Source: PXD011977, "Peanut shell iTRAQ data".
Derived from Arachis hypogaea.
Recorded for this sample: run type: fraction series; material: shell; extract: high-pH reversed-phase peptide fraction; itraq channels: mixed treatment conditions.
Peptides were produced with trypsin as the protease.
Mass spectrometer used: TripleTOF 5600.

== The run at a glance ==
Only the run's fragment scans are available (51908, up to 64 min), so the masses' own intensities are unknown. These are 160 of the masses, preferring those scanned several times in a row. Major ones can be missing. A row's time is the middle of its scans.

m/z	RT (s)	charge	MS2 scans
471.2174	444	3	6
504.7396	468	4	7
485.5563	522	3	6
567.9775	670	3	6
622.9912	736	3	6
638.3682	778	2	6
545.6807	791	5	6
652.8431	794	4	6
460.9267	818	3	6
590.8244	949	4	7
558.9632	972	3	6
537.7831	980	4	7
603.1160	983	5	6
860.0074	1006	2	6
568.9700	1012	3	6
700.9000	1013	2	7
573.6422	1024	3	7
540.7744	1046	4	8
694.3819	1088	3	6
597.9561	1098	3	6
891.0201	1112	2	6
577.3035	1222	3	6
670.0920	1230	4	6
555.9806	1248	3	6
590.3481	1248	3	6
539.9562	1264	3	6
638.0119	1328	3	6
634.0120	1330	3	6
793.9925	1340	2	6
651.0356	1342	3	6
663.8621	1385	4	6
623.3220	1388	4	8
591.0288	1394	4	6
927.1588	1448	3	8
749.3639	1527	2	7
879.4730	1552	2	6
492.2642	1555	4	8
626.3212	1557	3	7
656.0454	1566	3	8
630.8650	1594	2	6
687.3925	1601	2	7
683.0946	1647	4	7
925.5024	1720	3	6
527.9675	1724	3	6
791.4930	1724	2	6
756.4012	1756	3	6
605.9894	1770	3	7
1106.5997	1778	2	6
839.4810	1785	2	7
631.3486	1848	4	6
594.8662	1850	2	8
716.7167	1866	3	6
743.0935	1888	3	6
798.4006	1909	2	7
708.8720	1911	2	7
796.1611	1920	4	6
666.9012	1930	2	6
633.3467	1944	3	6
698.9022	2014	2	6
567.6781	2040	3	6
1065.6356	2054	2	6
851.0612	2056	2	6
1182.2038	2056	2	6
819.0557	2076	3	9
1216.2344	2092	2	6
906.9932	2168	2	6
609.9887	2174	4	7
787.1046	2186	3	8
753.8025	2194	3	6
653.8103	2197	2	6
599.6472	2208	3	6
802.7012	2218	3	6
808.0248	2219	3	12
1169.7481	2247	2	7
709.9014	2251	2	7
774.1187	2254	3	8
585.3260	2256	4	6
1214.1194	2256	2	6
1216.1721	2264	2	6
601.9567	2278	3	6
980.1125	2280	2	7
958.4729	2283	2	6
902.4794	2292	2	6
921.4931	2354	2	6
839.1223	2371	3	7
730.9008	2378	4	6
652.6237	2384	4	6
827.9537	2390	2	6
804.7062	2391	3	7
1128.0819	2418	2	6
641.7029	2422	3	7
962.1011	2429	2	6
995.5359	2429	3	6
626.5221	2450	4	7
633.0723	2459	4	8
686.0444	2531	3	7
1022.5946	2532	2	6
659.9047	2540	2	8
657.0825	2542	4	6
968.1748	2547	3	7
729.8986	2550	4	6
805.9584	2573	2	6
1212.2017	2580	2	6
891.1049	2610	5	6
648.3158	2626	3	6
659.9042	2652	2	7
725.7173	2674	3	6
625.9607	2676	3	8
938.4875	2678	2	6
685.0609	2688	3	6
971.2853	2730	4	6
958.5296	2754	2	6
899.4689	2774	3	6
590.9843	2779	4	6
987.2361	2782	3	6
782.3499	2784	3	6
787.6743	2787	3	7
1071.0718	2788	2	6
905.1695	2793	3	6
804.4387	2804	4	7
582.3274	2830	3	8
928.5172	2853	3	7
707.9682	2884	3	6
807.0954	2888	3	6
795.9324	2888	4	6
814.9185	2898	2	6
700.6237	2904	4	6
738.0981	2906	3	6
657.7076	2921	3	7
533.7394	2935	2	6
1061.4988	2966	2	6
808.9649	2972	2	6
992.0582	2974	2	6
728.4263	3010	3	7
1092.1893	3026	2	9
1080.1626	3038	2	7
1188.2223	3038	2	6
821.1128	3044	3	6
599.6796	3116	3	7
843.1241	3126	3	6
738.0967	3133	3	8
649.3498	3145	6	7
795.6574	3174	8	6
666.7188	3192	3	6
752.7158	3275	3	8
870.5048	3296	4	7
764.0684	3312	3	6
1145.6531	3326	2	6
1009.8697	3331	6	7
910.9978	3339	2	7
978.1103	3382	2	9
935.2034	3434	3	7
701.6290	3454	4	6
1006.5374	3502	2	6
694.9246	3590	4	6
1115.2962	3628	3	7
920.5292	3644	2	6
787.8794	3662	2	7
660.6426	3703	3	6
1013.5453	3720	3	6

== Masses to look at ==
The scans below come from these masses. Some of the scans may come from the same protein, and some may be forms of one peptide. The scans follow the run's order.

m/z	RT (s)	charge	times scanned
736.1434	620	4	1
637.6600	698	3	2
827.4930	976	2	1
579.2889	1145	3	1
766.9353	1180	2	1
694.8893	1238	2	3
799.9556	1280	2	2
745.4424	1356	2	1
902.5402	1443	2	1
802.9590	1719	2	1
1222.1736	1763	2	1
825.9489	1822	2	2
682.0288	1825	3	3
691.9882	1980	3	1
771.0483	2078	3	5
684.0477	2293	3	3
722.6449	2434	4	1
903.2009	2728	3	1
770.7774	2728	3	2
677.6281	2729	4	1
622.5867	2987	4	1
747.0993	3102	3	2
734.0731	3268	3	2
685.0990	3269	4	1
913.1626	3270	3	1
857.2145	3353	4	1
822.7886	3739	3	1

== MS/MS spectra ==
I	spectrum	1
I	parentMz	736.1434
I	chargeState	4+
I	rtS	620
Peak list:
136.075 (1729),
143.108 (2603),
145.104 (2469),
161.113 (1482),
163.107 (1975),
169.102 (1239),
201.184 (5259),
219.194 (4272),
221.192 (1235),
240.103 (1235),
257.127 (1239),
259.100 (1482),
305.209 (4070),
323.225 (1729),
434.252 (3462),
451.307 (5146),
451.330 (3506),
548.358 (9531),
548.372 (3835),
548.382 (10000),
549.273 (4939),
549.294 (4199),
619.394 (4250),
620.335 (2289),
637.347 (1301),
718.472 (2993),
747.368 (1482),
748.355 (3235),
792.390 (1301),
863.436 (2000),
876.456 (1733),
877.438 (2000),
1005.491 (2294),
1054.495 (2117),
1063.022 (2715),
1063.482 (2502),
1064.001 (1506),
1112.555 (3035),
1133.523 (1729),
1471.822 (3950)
Leading candidate: [iTRAQ8plex]-EDAQQQEEAK[iTRAQ8plex]EDDVVAPK[iTRAQ8plex]
Conf.: 90%
Protein: Protein DCL (Ahy_B06g085710, A0A444YVE1)
Marked peaks: 451.307 (y1); 548.372 (y2); 619.394 (y3); 718.472 (y4); 434.252 (b1); 549.273 (b2); 1133.523 (b7); 1005.491 (b12^2); 1063.022 (b13^2); 1112.555 (b14^2); 1054.495 (b13-NH3^2); 305.209 (whole tag)

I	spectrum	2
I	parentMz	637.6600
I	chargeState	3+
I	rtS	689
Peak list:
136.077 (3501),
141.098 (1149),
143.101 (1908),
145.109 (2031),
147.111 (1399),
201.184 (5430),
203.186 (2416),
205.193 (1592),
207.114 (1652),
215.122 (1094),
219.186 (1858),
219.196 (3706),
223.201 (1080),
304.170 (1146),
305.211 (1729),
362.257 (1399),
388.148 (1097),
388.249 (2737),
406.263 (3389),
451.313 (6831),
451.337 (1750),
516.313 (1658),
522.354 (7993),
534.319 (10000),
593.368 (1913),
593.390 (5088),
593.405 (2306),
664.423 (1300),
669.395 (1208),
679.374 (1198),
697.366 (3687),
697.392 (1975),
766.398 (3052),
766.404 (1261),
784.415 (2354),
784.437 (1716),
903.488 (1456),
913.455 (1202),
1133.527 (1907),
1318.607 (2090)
Leading candidate: [iTRAQ8plex]-TQYSFSDNAAAK[iTRAQ8plex]
Conf.: 99%
Protein: Formate--tetrahydrofolate ligase (Ahy_A09g041768, A0A445BDW2)
Marked peaks: 451.313 (y1); 522.354 (y2); 593.390 (y3); 664.423 (y4); 406.263 (b1); 534.319 (b2); 697.392 (b3); 784.415 (b4); 1133.527 (b7); 1318.607 (b9); 516.313 (b2-H2O); 679.374 (b3-H2O); 766.404 (b4-H2O); 913.455 (b5-H2O); 669.395 (a3); 388.148 (internal SDNA); 136.077 (immonium Y); 305.211 (whole tag)

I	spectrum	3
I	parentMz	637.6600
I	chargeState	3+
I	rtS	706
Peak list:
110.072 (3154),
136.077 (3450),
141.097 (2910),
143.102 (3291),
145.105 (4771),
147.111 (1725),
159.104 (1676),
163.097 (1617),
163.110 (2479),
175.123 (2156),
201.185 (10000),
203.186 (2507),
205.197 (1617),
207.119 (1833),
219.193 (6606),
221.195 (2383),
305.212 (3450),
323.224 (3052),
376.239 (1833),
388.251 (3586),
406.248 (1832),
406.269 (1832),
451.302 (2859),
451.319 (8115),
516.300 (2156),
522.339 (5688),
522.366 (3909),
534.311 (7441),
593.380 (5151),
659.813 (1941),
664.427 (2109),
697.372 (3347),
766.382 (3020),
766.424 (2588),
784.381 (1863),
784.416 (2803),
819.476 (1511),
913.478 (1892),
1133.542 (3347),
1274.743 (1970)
The same precursor as scan 2 and at about the same time. The peaks in common include scan 2's b2, b4, b7, y1 and y4.
Leading candidate: [iTRAQ8plex]-TQYSFSDNAAAK[iTRAQ8plex]
Conf.: 99%
Protein: Formate--tetrahydrofolate ligase (Ahy_A09g041768, A0A445BDW2)
Marked peaks: 451.319 (y1); 664.427 (y4); 534.311 (b2); 697.372 (b3); 784.416 (b4); 1133.542 (b7); 516.300 (b2-H2O); 913.478 (b5-H2O); 136.077 (immonium Y); 305.212 (whole tag)

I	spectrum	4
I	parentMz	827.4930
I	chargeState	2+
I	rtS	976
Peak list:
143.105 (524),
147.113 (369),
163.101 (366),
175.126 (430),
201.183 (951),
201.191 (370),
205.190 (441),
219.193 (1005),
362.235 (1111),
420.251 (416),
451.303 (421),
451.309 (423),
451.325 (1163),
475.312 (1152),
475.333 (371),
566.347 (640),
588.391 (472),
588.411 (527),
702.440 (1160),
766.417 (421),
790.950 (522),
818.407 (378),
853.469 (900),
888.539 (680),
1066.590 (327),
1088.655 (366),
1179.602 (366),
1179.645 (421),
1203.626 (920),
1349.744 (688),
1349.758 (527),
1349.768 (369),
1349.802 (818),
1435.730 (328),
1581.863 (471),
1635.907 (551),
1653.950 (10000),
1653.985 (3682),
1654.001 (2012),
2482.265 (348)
Leading candidate: [iTRAQ8plex]-GILNVSAEDK[iTRAQ8plex]
Conf.: 99%
Protein: Heat shock cognate 70 kDa protein (Ahy_B03g068396, A0A445A9Y6)
Marked peaks: 451.325 (y1); 566.347 (y2); 766.417 (y4); 853.469 (y5); 1179.645 (y8); 362.235 (b1); 475.312 (b2); 588.411 (b3); 702.440 (b4); 888.539 (b6); 1653.950 (prec)

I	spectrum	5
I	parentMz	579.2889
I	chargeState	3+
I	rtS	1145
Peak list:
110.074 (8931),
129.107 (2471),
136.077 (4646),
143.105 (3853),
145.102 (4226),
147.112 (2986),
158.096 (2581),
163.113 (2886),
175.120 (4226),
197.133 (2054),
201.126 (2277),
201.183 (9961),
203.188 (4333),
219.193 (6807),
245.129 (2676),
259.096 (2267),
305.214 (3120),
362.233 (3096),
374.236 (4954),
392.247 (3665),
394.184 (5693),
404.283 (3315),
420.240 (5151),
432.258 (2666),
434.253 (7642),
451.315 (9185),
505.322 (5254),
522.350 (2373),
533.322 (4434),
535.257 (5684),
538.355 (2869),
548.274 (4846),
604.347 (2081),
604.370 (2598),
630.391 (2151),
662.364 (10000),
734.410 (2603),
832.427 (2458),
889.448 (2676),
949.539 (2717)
Leading candidate: [iTRAQ8plex]-DDHDAFTVVIGSR
Conf.: 99%
Protein: ABC transporter domain-containing protein (Ahy_B01g054655, A0A445AU38)
Marked peaks: 175.120 (y1); 432.258 (y4); 630.391 (y6); 949.539 (y9); 420.240 (b1); 535.257 (b2); 394.184 (b4^2); 245.129 (y2-NH3); 392.247 (a1); 110.074 (immonium H); 305.214 (whole tag)

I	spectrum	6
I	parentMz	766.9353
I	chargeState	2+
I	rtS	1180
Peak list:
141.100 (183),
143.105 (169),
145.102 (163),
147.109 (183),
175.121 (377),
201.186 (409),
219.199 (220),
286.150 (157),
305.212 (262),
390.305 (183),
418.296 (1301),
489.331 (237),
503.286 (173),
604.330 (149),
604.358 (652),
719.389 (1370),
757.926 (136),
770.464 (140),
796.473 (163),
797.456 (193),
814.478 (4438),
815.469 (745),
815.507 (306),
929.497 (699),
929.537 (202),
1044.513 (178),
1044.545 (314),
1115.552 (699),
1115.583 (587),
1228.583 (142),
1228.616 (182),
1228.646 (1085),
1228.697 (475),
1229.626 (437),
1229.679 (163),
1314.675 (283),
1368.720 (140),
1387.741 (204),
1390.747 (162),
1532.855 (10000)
Leading candidate: [iTRAQ8plex]-LADDPTISLQR
Conf.: 99%
Protein: Dolichyl-diphosphooligosaccharide--protein glycosyltransferase 48 kDa subunit (Ahy_B03g068147, A0A445A8R7)
Marked peaks: 175.121 (y1); 503.286 (y4); 814.478 (y7); 929.497 (y8); 1044.545 (y9); 1115.583 (y10); 418.296 (b1); 489.331 (b2); 604.358 (b3); 719.389 (b4); 286.150 (y2-NH3); 796.473 (y7-H2O); 797.456 (y7-NH3); 390.305 (a1); 757.926 (prec-H2O^2); 1532.855 (prec); 305.212 (whole tag)

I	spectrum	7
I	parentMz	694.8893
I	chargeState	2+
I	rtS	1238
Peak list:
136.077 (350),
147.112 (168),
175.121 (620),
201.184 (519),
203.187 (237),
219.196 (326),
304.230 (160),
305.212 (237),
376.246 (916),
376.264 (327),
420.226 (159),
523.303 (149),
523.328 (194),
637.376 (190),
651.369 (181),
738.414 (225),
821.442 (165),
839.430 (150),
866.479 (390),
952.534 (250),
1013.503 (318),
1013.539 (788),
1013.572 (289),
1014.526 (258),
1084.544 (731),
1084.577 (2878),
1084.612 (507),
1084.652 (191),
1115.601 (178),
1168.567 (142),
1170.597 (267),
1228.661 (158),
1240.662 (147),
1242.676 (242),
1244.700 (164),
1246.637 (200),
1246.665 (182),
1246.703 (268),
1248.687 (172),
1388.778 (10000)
Leading candidate: [iTRAQ8plex]-AFQTSLYVR
Conf.: 99%
Protein: Beta-galactosidase (Ahy_A09g041488, A0A445BCW3)
Marked peaks: 175.121 (y1); 637.376 (y5); 738.414 (y6); 866.479 (y7); 1013.539 (y8); 376.246 (b1); 523.328 (b2); 651.369 (b3); 952.534 (b6); 1115.601 (b7); 420.226 (y3-NH3); 821.442 (b5-H2O); 1388.778 (prec); 136.077 (immonium Y); 305.212 (whole tag)

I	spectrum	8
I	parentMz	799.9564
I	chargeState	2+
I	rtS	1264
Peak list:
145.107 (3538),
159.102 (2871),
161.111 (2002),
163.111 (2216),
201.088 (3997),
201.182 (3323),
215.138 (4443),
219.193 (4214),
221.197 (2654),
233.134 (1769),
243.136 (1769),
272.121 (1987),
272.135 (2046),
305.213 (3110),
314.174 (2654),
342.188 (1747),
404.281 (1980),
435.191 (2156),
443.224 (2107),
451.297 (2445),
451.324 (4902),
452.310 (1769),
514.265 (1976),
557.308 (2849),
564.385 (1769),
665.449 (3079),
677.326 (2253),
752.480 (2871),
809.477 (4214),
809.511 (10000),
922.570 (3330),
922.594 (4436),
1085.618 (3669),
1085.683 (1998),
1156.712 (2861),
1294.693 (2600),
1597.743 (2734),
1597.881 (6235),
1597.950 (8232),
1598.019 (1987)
Leading candidate: EIAEAYLGSTIK[iTRAQ8plex]
Conf.: 98%
Protein: Heat shock cognate 70 kDa protein (Ahy_B03g068396, A0A445A9Y6)
Marked peaks: 451.324 (y1); 665.449 (y3); 752.480 (y4); 809.511 (y5); 922.594 (y6); 1156.712 (y8); 243.136 (b2); 314.174 (b3); 443.224 (b4); 514.265 (b5); 677.326 (b6); 215.138 (a2); 435.191 (internal AEAY); 305.213 (whole tag)

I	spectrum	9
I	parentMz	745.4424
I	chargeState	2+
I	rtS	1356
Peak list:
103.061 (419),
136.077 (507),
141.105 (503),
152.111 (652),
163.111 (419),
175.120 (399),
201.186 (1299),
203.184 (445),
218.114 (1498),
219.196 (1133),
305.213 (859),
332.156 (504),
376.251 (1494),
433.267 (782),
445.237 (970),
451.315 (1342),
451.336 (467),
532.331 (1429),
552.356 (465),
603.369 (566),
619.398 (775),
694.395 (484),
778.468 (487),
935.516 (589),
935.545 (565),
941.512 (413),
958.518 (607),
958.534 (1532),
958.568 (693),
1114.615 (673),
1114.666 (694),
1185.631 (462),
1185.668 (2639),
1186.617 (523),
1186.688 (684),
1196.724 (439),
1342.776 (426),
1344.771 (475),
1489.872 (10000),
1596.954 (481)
Leading candidate: [iTRAQ8plex]-AGVPFQQGLIR
Conf.: 90%
Protein: amidophosphoribosyltransferase (Ahy_A03g016364, A0A445E319)
Marked peaks: 175.120 (y1); 958.534 (y8); 1114.615 (y10); 376.251 (b1); 433.267 (b2); 532.331 (b3); 941.512 (y8-NH3); 1185.668 (b9-NH3)

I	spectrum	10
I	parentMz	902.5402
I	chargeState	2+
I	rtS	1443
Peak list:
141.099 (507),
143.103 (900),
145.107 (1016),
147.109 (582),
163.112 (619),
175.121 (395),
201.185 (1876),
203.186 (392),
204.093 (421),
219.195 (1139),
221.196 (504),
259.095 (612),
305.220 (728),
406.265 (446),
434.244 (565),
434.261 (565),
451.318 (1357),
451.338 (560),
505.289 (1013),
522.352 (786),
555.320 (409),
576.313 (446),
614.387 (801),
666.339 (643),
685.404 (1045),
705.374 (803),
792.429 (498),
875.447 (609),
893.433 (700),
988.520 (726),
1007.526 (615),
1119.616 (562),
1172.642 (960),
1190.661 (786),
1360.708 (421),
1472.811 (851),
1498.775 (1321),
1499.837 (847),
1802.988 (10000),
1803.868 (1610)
Leading candidate: [iTRAQ8plex]-EAAESTLLAYK[iTRAQ8plex]
Conf.: 99%
Protein: a variant or close relative of 14-3-3 domain-containing protein (Ahy_A08g038456, A0A445BTG1)
Marked peaks: 451.318 (y1); 614.387 (y2); 434.261 (b1); 505.289 (b2); 705.374 (b4); 1119.616 (b8); 1190.661 (b9); 875.447 (b6-H2O); 988.520 (b7-H2O); 1172.642 (b9-H2O); 406.265 (a1)

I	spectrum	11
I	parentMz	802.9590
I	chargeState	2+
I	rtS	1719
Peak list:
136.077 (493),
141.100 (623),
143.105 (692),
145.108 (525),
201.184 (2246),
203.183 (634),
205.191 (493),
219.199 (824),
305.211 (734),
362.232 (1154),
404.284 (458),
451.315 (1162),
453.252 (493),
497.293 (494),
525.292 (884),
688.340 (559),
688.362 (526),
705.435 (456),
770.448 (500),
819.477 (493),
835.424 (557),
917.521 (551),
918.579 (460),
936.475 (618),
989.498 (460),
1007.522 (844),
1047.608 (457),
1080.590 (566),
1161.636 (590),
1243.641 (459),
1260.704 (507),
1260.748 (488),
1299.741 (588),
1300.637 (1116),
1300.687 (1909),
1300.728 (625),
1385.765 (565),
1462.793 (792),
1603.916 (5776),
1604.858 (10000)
Leading candidate: [iTRAQ8plex]-GYYFTAFK[iTRAQ8plex]
Conf.: 99%
Protein: Dolichyl-diphosphooligosaccharide--protein glycosyltransferase 48 kDa subunit (Ahy_B03g068147, A0A445A8R7)
Marked peaks: 451.315 (y1); 917.521 (y5); 1080.590 (y6); 1243.641 (y7); 362.232 (b1); 525.292 (b2); 688.362 (b3); 835.424 (b4); 936.475 (b5); 1007.522 (b6); 989.498 (b6-H2O); 497.293 (a2); 136.077 (immonium Y); 305.211 (whole tag)

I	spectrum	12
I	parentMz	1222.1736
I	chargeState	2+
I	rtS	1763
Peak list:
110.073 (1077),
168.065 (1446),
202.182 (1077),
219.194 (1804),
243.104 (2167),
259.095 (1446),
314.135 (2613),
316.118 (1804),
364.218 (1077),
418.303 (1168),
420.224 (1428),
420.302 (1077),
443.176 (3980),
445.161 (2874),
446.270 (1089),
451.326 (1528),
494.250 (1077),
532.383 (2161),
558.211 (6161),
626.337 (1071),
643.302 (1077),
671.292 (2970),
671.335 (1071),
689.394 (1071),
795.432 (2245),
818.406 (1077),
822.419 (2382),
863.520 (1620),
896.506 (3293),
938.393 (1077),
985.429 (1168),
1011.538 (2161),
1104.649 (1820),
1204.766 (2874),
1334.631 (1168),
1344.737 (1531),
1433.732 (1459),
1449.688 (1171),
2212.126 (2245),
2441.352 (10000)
Leading candidate: none found

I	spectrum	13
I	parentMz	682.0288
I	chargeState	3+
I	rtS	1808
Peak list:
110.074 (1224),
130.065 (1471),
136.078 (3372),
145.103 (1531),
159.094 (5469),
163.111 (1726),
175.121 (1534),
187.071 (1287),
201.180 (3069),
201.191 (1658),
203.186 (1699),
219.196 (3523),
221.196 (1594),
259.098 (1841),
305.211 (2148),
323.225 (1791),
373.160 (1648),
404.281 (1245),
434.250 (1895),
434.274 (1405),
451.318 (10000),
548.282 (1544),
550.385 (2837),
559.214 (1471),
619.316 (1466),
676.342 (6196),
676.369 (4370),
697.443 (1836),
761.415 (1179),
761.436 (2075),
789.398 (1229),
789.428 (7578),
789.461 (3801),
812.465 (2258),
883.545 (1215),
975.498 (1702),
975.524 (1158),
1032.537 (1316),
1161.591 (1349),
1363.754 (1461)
Leading candidate: [iTRAQ8plex]-ENAGIWGEADFVK[iTRAQ8plex]
Conf.: 99%
Protein: Beta-galactosidase (Ahy_B08g089198, A0A444XXM2)
Marked peaks: 451.318 (y1); 550.385 (y2); 697.443 (y3); 434.250 (b1); 676.369 (b4); 789.428 (b5); 975.524 (b6); 1032.537 (b7); 1161.591 (b8); 159.094 (immonium W); 305.211 (whole tag)

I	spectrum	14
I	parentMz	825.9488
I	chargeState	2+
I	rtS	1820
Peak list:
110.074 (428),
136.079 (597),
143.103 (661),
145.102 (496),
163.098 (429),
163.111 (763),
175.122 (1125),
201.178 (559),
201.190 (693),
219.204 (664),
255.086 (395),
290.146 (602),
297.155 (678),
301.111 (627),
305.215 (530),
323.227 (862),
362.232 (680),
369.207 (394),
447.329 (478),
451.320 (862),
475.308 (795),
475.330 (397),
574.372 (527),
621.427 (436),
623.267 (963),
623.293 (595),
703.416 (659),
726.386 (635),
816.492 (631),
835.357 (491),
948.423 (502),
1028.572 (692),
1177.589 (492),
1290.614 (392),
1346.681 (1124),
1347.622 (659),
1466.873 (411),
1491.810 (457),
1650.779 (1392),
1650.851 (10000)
Leading candidate: [iTRAQ8plex]-GLVELPDGFEDR
Conf.: 99%
Protein: UDP-glycosyltransferases domain-containing protein (Ahy_A10g050770, A0A445BAG5)
Marked peaks: 175.122 (y1); 290.146 (y2); 623.267 (y5); 835.357 (y7); 948.423 (y8); 362.232 (b1); 475.308 (b2); 574.372 (b3); 703.416 (b4); 1028.572 (b7); 447.329 (a2); 1650.851 (prec)

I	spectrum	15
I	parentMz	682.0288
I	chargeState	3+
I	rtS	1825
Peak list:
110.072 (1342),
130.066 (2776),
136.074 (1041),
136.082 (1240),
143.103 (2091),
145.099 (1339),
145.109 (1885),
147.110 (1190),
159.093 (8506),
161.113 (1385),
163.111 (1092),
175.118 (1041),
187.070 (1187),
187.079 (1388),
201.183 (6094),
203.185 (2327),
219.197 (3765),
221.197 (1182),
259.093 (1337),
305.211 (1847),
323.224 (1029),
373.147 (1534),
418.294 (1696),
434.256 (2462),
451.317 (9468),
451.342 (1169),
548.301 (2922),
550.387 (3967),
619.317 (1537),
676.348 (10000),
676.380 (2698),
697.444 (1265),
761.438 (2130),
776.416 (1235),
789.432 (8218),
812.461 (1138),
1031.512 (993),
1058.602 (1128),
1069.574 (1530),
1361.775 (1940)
The same precursor as scan 13 and at about the same time. Shared peaks include that scan's b1, b5, y1, y2 and y3.
Leading candidate: [iTRAQ8plex]-ENAGIWGEADFVK[iTRAQ8plex]
Conf.: 99%
Protein: Beta-galactosidase (Ahy_B08g089198, A0A444XXM2)
Marked peaks: 451.317 (y1); 550.387 (y2); 697.444 (y3); 1069.574 (y7); 434.256 (b1); 548.301 (b2); 676.348 (b4); 789.432 (b5); 619.317 (y8-H2O^2); 761.438 (a5); 187.070 (internal GE); 373.147 (internal WGE); 159.093 (immonium W); 305.211 (whole tag)

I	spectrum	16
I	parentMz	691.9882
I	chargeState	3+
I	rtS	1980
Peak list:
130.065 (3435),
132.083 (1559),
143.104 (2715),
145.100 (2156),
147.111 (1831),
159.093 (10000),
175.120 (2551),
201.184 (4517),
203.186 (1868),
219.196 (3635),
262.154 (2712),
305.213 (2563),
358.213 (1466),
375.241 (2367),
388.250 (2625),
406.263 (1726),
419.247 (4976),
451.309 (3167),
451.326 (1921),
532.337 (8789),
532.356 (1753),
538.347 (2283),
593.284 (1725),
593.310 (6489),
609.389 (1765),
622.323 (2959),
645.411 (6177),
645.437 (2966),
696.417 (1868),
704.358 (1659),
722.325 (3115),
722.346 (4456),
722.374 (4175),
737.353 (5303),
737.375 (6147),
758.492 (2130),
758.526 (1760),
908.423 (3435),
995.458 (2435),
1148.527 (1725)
Leading candidate: [iTRAQ8plex]-TTN[Deamidated]DINDSWESMISR
Conf.: 95%
Protein: Alpha-galactosidase (Ahy_A04g018690, A0A445DEB0)
Marked peaks: 175.120 (y1); 262.154 (y2); 375.241 (y3); 593.310 (y5); 722.346 (y6); 908.423 (y7); 995.458 (y8); 406.263 (b1); 622.323 (b3); 737.353 (b4); 358.213 (y3-NH3); 1148.527 (b8-H2O); 159.093 (immonium W); 305.213 (whole tag)

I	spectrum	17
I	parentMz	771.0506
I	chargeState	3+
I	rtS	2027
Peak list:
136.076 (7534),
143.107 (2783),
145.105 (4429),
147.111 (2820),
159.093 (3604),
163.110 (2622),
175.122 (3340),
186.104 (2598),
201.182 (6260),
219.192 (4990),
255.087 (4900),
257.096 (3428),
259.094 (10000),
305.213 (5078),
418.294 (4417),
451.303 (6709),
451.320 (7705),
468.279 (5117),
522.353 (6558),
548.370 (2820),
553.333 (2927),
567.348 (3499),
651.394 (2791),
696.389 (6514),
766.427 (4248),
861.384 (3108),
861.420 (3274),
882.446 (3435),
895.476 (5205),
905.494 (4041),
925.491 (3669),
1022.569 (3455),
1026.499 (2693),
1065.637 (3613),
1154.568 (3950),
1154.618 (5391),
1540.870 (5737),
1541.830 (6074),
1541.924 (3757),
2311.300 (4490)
Leading candidate: [iTRAQ8plex]-YVEWSANMMEDEAK[iTRAQ8plex]
Conf.: 99%
Protein: Ribonuclease (Ahy_B03g063846, A0A444ZY78)
Marked peaks: 451.320 (y1); 522.353 (y2); 651.394 (y3); 766.427 (y4); 895.476 (y5); 1026.499 (y6); 468.279 (b1); 567.348 (b2); 696.389 (b3); 1154.568 (b7); 136.076 (immonium Y); 159.093 (immonium W); 305.213 (whole tag)

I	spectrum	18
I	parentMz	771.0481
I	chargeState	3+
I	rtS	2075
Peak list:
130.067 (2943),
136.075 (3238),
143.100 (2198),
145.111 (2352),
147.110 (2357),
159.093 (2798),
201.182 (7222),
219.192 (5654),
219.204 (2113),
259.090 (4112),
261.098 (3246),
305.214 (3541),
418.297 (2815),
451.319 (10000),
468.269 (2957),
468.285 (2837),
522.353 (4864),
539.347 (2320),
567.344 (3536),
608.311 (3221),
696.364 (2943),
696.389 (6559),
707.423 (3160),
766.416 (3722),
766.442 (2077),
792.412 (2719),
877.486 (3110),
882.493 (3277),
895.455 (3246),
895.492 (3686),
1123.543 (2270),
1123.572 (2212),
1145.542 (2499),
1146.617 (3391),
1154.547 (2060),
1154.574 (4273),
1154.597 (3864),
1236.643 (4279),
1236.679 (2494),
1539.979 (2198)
Same precursor as scan 17. The peaks in common include that scan's b1, b2, b3, b7, y1, y2, y4 and y5.
Leading candidate: [iTRAQ8plex]-YVEWSANMMEDEAK[iTRAQ8plex]
Conf.: 99%
Protein: Ribonuclease (Ahy_B03g063846, A0A444ZY78)
Marked peaks: 451.319 (y1); 522.353 (y2); 766.416 (y4); 895.455 (y5); 468.269 (b1); 567.344 (b2); 696.389 (b3); 1154.574 (b7); 539.347 (a2); 136.075 (immonium Y); 159.093 (immonium W); 305.214 (whole tag)

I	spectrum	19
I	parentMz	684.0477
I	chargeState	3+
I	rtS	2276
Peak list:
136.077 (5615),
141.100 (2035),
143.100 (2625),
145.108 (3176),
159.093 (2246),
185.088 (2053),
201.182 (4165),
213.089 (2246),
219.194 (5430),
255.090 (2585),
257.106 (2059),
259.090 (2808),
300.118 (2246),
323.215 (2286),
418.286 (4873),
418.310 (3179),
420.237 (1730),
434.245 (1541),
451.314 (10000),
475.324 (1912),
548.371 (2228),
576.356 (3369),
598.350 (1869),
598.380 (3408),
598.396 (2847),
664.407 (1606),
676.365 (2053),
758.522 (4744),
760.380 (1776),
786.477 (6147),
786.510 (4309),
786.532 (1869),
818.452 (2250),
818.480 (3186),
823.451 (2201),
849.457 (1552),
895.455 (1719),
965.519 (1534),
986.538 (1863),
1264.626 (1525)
Leading candidate: [iTRAQ8plex]-LTGPIPDSFGYFK[iTRAQ8plex]
Conf.: 90%
Protein: Leucine-rich repeat-containing N-terminal plant-type domain-containing protein (Ahy_A06g026681, A0A445CL92)
Marked peaks: 451.314 (y1); 598.380 (y2); 818.480 (y4); 965.519 (y5); 1264.626 (y8); 418.286 (b1); 576.356 (b3); 786.510 (b5); 548.371 (a3); 300.118 (internal PDS); 136.077 (immonium Y)

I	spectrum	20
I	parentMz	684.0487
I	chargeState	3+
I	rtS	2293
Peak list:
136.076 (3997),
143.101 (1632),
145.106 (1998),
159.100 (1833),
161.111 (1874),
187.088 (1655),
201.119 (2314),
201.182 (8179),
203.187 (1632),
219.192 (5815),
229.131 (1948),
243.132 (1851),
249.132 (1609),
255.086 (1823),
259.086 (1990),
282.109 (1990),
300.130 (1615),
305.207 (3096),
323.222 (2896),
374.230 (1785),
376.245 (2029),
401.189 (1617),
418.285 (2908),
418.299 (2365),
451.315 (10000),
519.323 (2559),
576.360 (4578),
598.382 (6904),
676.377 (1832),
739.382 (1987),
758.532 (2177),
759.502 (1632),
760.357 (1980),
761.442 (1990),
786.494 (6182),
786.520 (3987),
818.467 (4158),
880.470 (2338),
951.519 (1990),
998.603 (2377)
Same precursor as scan 19 and at about the same time. The peaks in common include that scan's b3, b5, y1, y2 and y4.
Leading candidate: [iTRAQ8plex]-LTGPIPDSFGYFK[iTRAQ8plex]
Conf.: 99%
Protein: Leucine-rich repeat-containing N-terminal plant-type domain-containing protein (Ahy_A06g026681, A0A445CL92)
Marked peaks: 451.315 (y1); 598.382 (y2); 761.442 (y3); 818.467 (y4); 418.299 (b1); 576.360 (b3); 786.494 (b5); 136.076 (immonium Y)

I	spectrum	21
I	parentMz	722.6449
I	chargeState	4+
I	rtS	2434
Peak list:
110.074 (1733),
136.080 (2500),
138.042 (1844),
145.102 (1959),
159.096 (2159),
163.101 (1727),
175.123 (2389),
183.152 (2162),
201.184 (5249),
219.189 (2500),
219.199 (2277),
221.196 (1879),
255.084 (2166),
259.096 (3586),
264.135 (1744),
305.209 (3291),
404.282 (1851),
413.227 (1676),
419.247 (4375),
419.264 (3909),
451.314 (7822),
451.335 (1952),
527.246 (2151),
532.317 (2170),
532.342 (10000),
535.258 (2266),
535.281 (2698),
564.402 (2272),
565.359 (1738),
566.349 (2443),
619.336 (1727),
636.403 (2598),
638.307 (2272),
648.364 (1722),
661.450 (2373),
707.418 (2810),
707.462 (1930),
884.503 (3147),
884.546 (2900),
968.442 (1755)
Leading candidate: [iTRAQ8plex]-NLPPSAIGDPSNLDAMGLLAANK[iTRAQ8plex]
Conf.: 90%
Protein: Ribonuclease (Ahy_B03g063846, A0A444ZY78)
Marked peaks: 451.314 (y1); 565.359 (y2); 636.403 (y3); 419.264 (b1); 532.342 (b2); 884.503 (b6); 527.246 (internal PSNLD)

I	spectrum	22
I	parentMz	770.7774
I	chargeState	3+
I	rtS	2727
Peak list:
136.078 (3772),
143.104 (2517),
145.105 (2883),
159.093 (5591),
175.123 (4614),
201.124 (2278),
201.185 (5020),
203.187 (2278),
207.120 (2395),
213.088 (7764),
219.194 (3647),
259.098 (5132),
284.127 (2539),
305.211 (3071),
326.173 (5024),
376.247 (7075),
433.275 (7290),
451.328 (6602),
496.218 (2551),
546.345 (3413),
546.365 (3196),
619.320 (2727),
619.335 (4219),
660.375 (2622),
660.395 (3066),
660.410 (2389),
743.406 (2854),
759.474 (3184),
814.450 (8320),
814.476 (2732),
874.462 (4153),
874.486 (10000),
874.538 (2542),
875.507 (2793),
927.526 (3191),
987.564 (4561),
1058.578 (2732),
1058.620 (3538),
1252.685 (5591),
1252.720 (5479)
Leading candidate: [iTRAQ8plex]-AGLNVDIAPDLIANQLNVR
Conf.: 99%
Protein: PDZ domain-containing protein (Ahy_A10g047688, A0A445B354)
Marked peaks: 743.406 (y6); 814.450 (y7); 927.526 (y8); 1252.685 (y11); 376.247 (b1); 433.275 (b2); 546.365 (b3); 660.395 (b4); 759.474 (b5); 874.486 (b6); 987.564 (b7); 1058.620 (b8); 874.462 (y16-NH3^2); 305.211 (whole tag)

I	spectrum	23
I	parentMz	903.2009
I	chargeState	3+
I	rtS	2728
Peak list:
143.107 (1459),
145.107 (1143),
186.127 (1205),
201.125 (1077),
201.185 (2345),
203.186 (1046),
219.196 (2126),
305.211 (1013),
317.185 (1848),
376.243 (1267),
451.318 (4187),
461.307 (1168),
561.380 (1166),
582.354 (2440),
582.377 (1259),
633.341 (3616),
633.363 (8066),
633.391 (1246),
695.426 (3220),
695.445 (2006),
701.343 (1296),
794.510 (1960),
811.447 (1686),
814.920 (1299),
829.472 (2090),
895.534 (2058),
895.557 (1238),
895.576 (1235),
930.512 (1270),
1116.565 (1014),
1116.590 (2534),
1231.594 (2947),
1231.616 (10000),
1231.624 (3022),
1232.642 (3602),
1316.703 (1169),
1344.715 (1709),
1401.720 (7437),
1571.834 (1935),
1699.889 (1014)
Leading candidate: [iTRAQ8plex]-RGDPVTADDLGLGGALTVLMK[iTRAQ8plex]
Conf.: 99%
Protein: Formate--tetrahydrofolate ligase (Ahy_A09g041768, A0A445BDW2)
Marked peaks: 451.318 (y1); 582.354 (y2); 695.445 (y3); 794.510 (y4); 895.557 (y5); 461.307 (b1); 633.363 (b3); 317.185 (b3^2); 829.472 (b5); 1116.590 (b8); 1231.624 (b9); 1344.715 (b10); 1401.720 (b11); 1571.834 (b13); 814.920 (b14^2); 1699.889 (b15); 1316.703 (a10); 201.125 (internal VT); 305.211 (whole tag)

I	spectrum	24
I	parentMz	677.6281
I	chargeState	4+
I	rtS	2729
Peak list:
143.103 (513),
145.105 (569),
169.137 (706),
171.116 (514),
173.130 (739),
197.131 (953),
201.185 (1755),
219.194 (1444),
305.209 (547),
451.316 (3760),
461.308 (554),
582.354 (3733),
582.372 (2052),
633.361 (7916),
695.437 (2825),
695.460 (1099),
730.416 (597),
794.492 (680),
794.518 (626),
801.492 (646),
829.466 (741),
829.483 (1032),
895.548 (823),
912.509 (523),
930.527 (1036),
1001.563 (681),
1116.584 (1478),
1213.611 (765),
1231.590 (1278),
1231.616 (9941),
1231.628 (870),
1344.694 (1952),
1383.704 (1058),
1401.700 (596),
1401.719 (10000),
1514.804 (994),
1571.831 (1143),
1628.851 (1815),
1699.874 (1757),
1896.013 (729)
Same neutral mass as scan 23, in a different charge state and at about the same time. The peaks in common include that scan's b11, b13, b15, y1, y2, y3, y4 and y5.
Leading candidate: [iTRAQ8plex]-RGDPVTADDLGLGGALTVLMK[iTRAQ8plex]
Conf.: 99%
Protein: Formate--tetrahydrofolate ligase (Ahy_A09g041768, A0A445BDW2)
Marked peaks: 451.316 (y1); 582.354 (y2); 695.437 (y3); 794.518 (y4); 895.548 (y5); 461.308 (b1); 633.361 (b3); 730.416 (b4); 829.483 (b5); 930.527 (b6); 1001.563 (b7); 1116.584 (b8); 1231.628 (b9); 1344.694 (b10); 1401.719 (b11); 1514.804 (b12); 1571.831 (b13); 1628.851 (b14); 1699.874 (b15); 912.509 (b6-H2O); 1213.611 (b9-H2O); 1383.704 (b11-H2O); 1896.013 (b17-H2O); 305.209 (whole tag)

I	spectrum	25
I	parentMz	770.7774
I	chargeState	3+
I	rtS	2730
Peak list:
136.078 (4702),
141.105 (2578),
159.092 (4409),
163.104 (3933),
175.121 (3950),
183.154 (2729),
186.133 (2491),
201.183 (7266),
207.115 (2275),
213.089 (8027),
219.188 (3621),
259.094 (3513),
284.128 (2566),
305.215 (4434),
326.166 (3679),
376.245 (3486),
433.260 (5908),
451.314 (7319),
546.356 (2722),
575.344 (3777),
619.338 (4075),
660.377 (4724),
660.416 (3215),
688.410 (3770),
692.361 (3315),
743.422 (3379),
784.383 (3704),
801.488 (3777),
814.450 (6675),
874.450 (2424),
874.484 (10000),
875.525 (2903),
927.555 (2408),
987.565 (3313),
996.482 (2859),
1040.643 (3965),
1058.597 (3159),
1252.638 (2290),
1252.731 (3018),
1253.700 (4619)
Same precursor as scan 22 and at about the same time. The peaks in common include scan 22's b1, b3, b6, b7, b8, y6 and y7.
Leading candidate: [iTRAQ8plex]-AGLNVDIAPDLIANQLNVR
Conf.: 99%
Protein: PDZ domain-containing protein (Ahy_A10g047688, A0A445B354)
Marked peaks: 175.121 (y1); 743.422 (y6); 814.450 (y7); 927.555 (y8); 376.245 (b1); 546.356 (b3); 874.484 (b6); 987.565 (b7); 1058.597 (b8)

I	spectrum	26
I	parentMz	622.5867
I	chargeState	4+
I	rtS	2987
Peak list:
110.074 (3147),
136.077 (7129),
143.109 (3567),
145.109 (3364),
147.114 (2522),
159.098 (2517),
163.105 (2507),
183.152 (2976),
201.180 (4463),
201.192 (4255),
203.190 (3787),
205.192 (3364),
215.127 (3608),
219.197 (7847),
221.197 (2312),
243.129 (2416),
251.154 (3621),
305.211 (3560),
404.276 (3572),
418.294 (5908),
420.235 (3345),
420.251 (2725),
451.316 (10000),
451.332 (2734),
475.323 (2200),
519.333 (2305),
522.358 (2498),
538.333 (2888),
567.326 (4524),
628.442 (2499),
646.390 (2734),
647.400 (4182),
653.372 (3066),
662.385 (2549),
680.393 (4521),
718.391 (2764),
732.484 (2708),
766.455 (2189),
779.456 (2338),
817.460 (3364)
Leading candidate: [iTRAQ8plex]-DFLVNESMPGFTLPLAK[iTRAQ8plex]
Conf.: 90%
Protein: PWWP domain-containing protein (Ahy_B05g074535, A0A444YZ68)
Marked peaks: 451.316 (y1); 522.358 (y2); 732.484 (y4); 420.235 (b1); 680.393 (b3); 779.456 (b4); 662.385 (b3-H2O); 305.211 (whole tag)

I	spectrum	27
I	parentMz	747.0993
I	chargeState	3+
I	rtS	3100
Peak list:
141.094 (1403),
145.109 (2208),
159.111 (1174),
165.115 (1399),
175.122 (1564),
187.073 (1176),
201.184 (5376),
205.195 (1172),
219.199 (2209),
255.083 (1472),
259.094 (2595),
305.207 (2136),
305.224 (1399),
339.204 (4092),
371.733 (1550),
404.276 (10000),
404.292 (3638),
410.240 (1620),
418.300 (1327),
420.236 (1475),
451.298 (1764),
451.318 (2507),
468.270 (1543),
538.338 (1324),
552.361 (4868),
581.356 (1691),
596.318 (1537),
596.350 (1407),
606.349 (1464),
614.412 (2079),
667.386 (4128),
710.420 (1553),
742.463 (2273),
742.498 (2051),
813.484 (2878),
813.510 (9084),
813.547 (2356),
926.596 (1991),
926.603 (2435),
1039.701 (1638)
Leading candidate: unidentified

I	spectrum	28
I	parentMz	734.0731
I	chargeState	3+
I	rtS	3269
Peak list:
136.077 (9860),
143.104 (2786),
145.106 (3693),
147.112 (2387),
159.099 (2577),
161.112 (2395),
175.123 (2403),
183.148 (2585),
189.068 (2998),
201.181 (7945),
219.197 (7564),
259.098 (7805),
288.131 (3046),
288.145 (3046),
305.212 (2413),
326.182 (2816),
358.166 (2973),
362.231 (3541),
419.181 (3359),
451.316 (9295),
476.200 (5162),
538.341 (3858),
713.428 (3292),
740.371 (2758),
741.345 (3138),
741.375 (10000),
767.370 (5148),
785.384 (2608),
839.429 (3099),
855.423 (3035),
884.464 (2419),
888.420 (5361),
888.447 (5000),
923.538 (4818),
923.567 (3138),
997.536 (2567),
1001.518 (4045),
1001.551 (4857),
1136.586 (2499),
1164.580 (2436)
Leading candidate: [iTRAQ8plex]-GTYDFLYLPIDFK[iTRAQ8plex]
Conf.: 99%
Protein: RRM domain-containing protein (Ahy_B08g089063, A0A444XWP7)
Marked peaks: 451.316 (y1); 923.538 (y5); 362.231 (b1); 741.375 (b4); 888.447 (b5); 1001.518 (b6); 1164.580 (b7); 1136.586 (a7); 136.077 (immonium Y); 305.212 (whole tag)

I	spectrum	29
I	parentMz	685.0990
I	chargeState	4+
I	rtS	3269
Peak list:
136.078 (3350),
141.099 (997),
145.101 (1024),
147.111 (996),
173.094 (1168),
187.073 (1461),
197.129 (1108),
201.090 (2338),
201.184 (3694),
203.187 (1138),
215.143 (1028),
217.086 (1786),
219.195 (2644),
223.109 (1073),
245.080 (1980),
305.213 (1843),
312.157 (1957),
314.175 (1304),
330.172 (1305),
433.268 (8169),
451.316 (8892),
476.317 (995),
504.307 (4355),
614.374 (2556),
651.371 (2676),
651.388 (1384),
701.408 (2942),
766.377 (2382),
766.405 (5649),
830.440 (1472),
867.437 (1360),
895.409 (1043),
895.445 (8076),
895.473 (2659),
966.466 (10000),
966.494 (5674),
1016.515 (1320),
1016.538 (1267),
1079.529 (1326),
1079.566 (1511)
Leading candidate: [iTRAQ8plex]-QAFDEAIAELDTLGEESYK[iTRAQ8plex]
Conf.: 99%
Protein: 14-3-3 domain-containing protein (Ahy_A08g038456, A0A445BTG1)
Marked peaks: 451.316 (y1); 614.374 (y2); 701.408 (y3); 830.440 (y4); 1016.515 (y6); 433.268 (b1); 504.307 (b2); 651.371 (b3); 766.405 (b4); 895.445 (b5); 966.494 (b6); 1079.566 (b7); 476.317 (a2); 136.078 (immonium Y); 305.213 (whole tag)

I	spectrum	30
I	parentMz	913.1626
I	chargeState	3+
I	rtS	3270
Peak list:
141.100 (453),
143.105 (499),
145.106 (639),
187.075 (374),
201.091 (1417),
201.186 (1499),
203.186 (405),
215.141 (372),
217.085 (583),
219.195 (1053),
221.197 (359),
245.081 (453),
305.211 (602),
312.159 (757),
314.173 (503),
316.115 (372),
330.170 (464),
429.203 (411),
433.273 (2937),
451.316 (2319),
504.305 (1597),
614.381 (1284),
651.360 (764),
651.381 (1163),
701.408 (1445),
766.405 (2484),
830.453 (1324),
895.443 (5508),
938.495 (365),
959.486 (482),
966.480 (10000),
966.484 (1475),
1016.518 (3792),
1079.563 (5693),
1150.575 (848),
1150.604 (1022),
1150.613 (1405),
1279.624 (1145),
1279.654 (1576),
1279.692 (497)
The same neutral mass as scan 29, in a different charge state and at about the same time. Recurring here: scan 29's b5, b6, b7, y1, y2, y3, y4 and y6.
Leading candidate: [iTRAQ8plex]-QAFDEAIAELDTLGEESYK[iTRAQ8plex]
Conf.: 99%
Protein: 14-3-3 domain-containing protein (Ahy_A08g038456, A0A445BTG1)
Marked peaks: 451.316 (y1); 614.381 (y2); 701.408 (y3); 830.453 (y4); 959.486 (y5); 1016.518 (y6); 433.273 (b1); 504.305 (b2); 651.381 (b3); 766.405 (b4); 895.443 (b5); 966.484 (b6); 1079.563 (b7); 1150.604 (b8); 1279.654 (b9); 314.173 (internal EAI); 316.115 (internal DEA); 305.211 (whole tag)

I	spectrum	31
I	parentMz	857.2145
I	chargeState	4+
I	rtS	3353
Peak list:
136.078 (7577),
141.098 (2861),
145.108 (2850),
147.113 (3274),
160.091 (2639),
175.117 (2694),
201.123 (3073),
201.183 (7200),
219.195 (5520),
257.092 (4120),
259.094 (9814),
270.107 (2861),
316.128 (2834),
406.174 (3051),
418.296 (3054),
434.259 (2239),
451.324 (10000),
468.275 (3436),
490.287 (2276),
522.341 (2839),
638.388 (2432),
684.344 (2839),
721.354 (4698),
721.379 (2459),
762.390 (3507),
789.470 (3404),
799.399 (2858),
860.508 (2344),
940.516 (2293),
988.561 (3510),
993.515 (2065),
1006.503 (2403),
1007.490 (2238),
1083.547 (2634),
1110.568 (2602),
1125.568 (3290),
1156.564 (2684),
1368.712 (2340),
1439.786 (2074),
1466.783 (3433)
Leading candidate: [iTRAQ8plex]-ANWIAQHNAGVMADLDFFIGDEALAK[iTRAQ8plex]
Conf.: 90%
Protein: Actin-related protein 3 (Ahy_B08g090034, A0A444XZJ0)
Marked peaks: 451.324 (y1); 490.287 (b2); 789.470 (b4); 860.508 (b5); 988.561 (b6); 1466.783 (b11); 799.399 (b12^2); 1006.503 (b16^2)

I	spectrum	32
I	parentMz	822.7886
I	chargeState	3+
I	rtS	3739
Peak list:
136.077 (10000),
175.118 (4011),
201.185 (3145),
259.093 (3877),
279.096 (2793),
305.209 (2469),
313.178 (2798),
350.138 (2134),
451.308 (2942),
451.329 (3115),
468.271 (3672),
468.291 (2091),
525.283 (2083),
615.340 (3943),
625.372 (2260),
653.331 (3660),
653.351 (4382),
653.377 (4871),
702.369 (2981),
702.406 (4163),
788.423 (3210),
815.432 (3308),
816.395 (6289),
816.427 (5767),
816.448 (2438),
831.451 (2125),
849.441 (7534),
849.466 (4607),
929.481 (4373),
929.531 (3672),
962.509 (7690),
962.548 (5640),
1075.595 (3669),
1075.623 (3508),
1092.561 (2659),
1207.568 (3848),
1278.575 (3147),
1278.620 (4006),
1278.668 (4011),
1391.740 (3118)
Leading candidate: [iTRAQ8plex]-YGQYLYDALILFSPTIER
Conf.: 99%
Protein: Dolichyl-diphosphooligosaccharide--protein glycosyltransferase 48 kDa subunit (Ahy_B03g068147, A0A445A8R7)
Marked peaks: 175.118 (y1); 615.340 (y5); 702.369 (y6); 849.441 (y7); 962.548 (y8); 1075.623 (y9); 468.271 (b1); 653.351 (b3); 816.427 (b4); 929.481 (b5); 1092.561 (b6); 1207.568 (b7); 1278.620 (b8); 831.451 (y7-H2O); 962.509 (y16-H2O^2); 625.372 (a3); 788.423 (a4); 279.096 (internal YD); 136.077 (immonium Y); 305.209 (whole tag)

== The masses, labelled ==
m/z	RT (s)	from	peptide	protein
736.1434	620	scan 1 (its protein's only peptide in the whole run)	[iTRAQ8plex]-EDAQQQEEAK[iTRAQ8plex]EDDVVAPK[iTRAQ8plex]	Protein DCL (A0A444YVE1) (rests on one peptide)
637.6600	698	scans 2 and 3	[iTRAQ8plex]-TQYSFSDNAAAK[iTRAQ8plex]	Formate--tetrahydrofolate ligase (A0A445BDW2)
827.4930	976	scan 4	[iTRAQ8plex]-GILNVSAEDK[iTRAQ8plex]	Heat shock cognate 70 kDa protein (A0A445A9Y6)
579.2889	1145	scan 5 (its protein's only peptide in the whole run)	[iTRAQ8plex]-DDHDAFTVVIGSR	ABC transporter domain-containing protein (A0A445AU38) (rests on one peptide)
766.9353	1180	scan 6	[iTRAQ8plex]-LADDPTISLQR	Dolichyl-diphosphooligosaccharide--protein glycosyltransferase 48 kDa subunit (A0A445A8R7)
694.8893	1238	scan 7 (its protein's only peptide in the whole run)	[iTRAQ8plex]-AFQTSLYVR	Beta-galactosidase (A0A445BCW3) (rests on one peptide)
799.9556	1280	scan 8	EIAEAYLGSTIK[iTRAQ8plex]	Heat shock cognate 70 kDa protein (A0A445A9Y6)
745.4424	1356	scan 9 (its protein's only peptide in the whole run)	[iTRAQ8plex]-AGVPFQQGLIR	amidophosphoribosyltransferase (A0A445E319) (rests on one peptide)
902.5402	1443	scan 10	[iTRAQ8plex]-EAAESTLLAYK[iTRAQ8plex]	a variant or close relative of 14-3-3 domain-containing protein (A0A445BTG1)
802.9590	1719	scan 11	[iTRAQ8plex]-GYYFTAFK[iTRAQ8plex]	Dolichyl-diphosphooligosaccharide--protein glycosyltransferase 48 kDa subunit (A0A445A8R7)
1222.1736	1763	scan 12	unknown	-
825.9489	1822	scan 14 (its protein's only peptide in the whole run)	[iTRAQ8plex]-GLVELPDGFEDR	UDP-glycosyltransferases domain-containing protein (A0A445BAG5) (rests on one peptide)
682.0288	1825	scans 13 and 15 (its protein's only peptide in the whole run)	[iTRAQ8plex]-ENAGIWGEADFVK[iTRAQ8plex]	Beta-galactosidase (A0A444XXM2) (rests on one peptide)
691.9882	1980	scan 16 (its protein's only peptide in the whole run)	[iTRAQ8plex]-TTN[Deamidated]DINDSWESMISR	Alpha-galactosidase (A0A445DEB0) (rests on one peptide)
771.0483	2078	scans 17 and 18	[iTRAQ8plex]-YVEWSANMMEDEAK[iTRAQ8plex]	Ribonuclease (A0A444ZY78)
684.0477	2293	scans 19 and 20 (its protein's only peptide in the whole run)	[iTRAQ8plex]-LTGPIPDSFGYFK[iTRAQ8plex]	Leucine-rich repeat-containing N-terminal plant-type domain-containing protein (A0A445CL92) (rests on one peptide)
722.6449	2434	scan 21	[iTRAQ8plex]-NLPPSAIGDPSNLDAMGLLAANK[iTRAQ8plex]	Ribonuclease (A0A444ZY78)
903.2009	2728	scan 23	[iTRAQ8plex]-RGDPVTADDLGLGGALTVLMK[iTRAQ8plex]	Formate--tetrahydrofolate ligase (A0A445BDW2)
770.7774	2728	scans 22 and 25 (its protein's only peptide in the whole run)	[iTRAQ8plex]-AGLNVDIAPDLIANQLNVR	PDZ domain-containing protein (A0A445B354) (rests on one peptide)
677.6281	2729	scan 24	[iTRAQ8plex]-RGDPVTADDLGLGGALTVLMK[iTRAQ8plex]	Formate--tetrahydrofolate ligase (A0A445BDW2)
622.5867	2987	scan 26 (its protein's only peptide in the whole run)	[iTRAQ8plex]-DFLVNESMPGFTLPLAK[iTRAQ8plex]	PWWP domain-containing protein (A0A444YZ68) (rests on one peptide)
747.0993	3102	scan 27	unknown	-
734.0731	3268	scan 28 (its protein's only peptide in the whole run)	[iTRAQ8plex]-GTYDFLYLPIDFK[iTRAQ8plex]	RRM domain-containing protein (A0A444XWP7) (rests on one peptide)
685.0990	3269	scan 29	[iTRAQ8plex]-QAFDEAIAELDTLGEESYK[iTRAQ8plex]	14-3-3 domain-containing protein (A0A445BTG1)
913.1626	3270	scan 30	[iTRAQ8plex]-QAFDEAIAELDTLGEESYK[iTRAQ8plex]	14-3-3 domain-containing protein (A0A445BTG1)
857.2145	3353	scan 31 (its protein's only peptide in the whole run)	[iTRAQ8plex]-ANWIAQHNAGVMADLDFFIGDEALAK[iTRAQ8plex]	Actin-related protein 3 (A0A444XZJ0) (rests on one peptide)
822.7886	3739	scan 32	[iTRAQ8plex]-YGQYLYDALILFSPTIER	Dolichyl-diphosphooligosaccharide--protein glycosyltransferase 48 kDa subunit (A0A445A8R7)

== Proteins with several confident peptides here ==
- Scans 2, 3, 23 and 24: 2 peptides of Formate--tetrahydrofolate ligase (Ahy_A09g041768, A0A445BDW2). These scans cover residues 297-317 and 568-579 of its 636 residues.
- Scans 4 and 8: 2 peptides of Heat shock cognate 70 kDa protein (Ahy_B03g068396, A0A445A9Y6). These scans cover residues 141-152 and 498-507 of its 657 residues.
- Scans 6, 11 and 32: 3 peptides of Dolichyl-diphosphooligosaccharide--protein glycosyltransferase 48 kDa subunit (Ahy_B03g068147, A0A445A8R7). These scans cover residues 61-89 and 357-364 of its 434 residues.
- Scans 10, 29 and 30: 2 peptides of 14-3-3 domain-containing protein (Ahy_A08g038456, A0A445BTG1) or of its close relatives.
- Scans 17, 18 and 21: 2 peptides of Ribonuclease (Ahy_B03g063846, A0A444ZY78). These scans cover residues 159-181 and 330-343 of its 983 residues.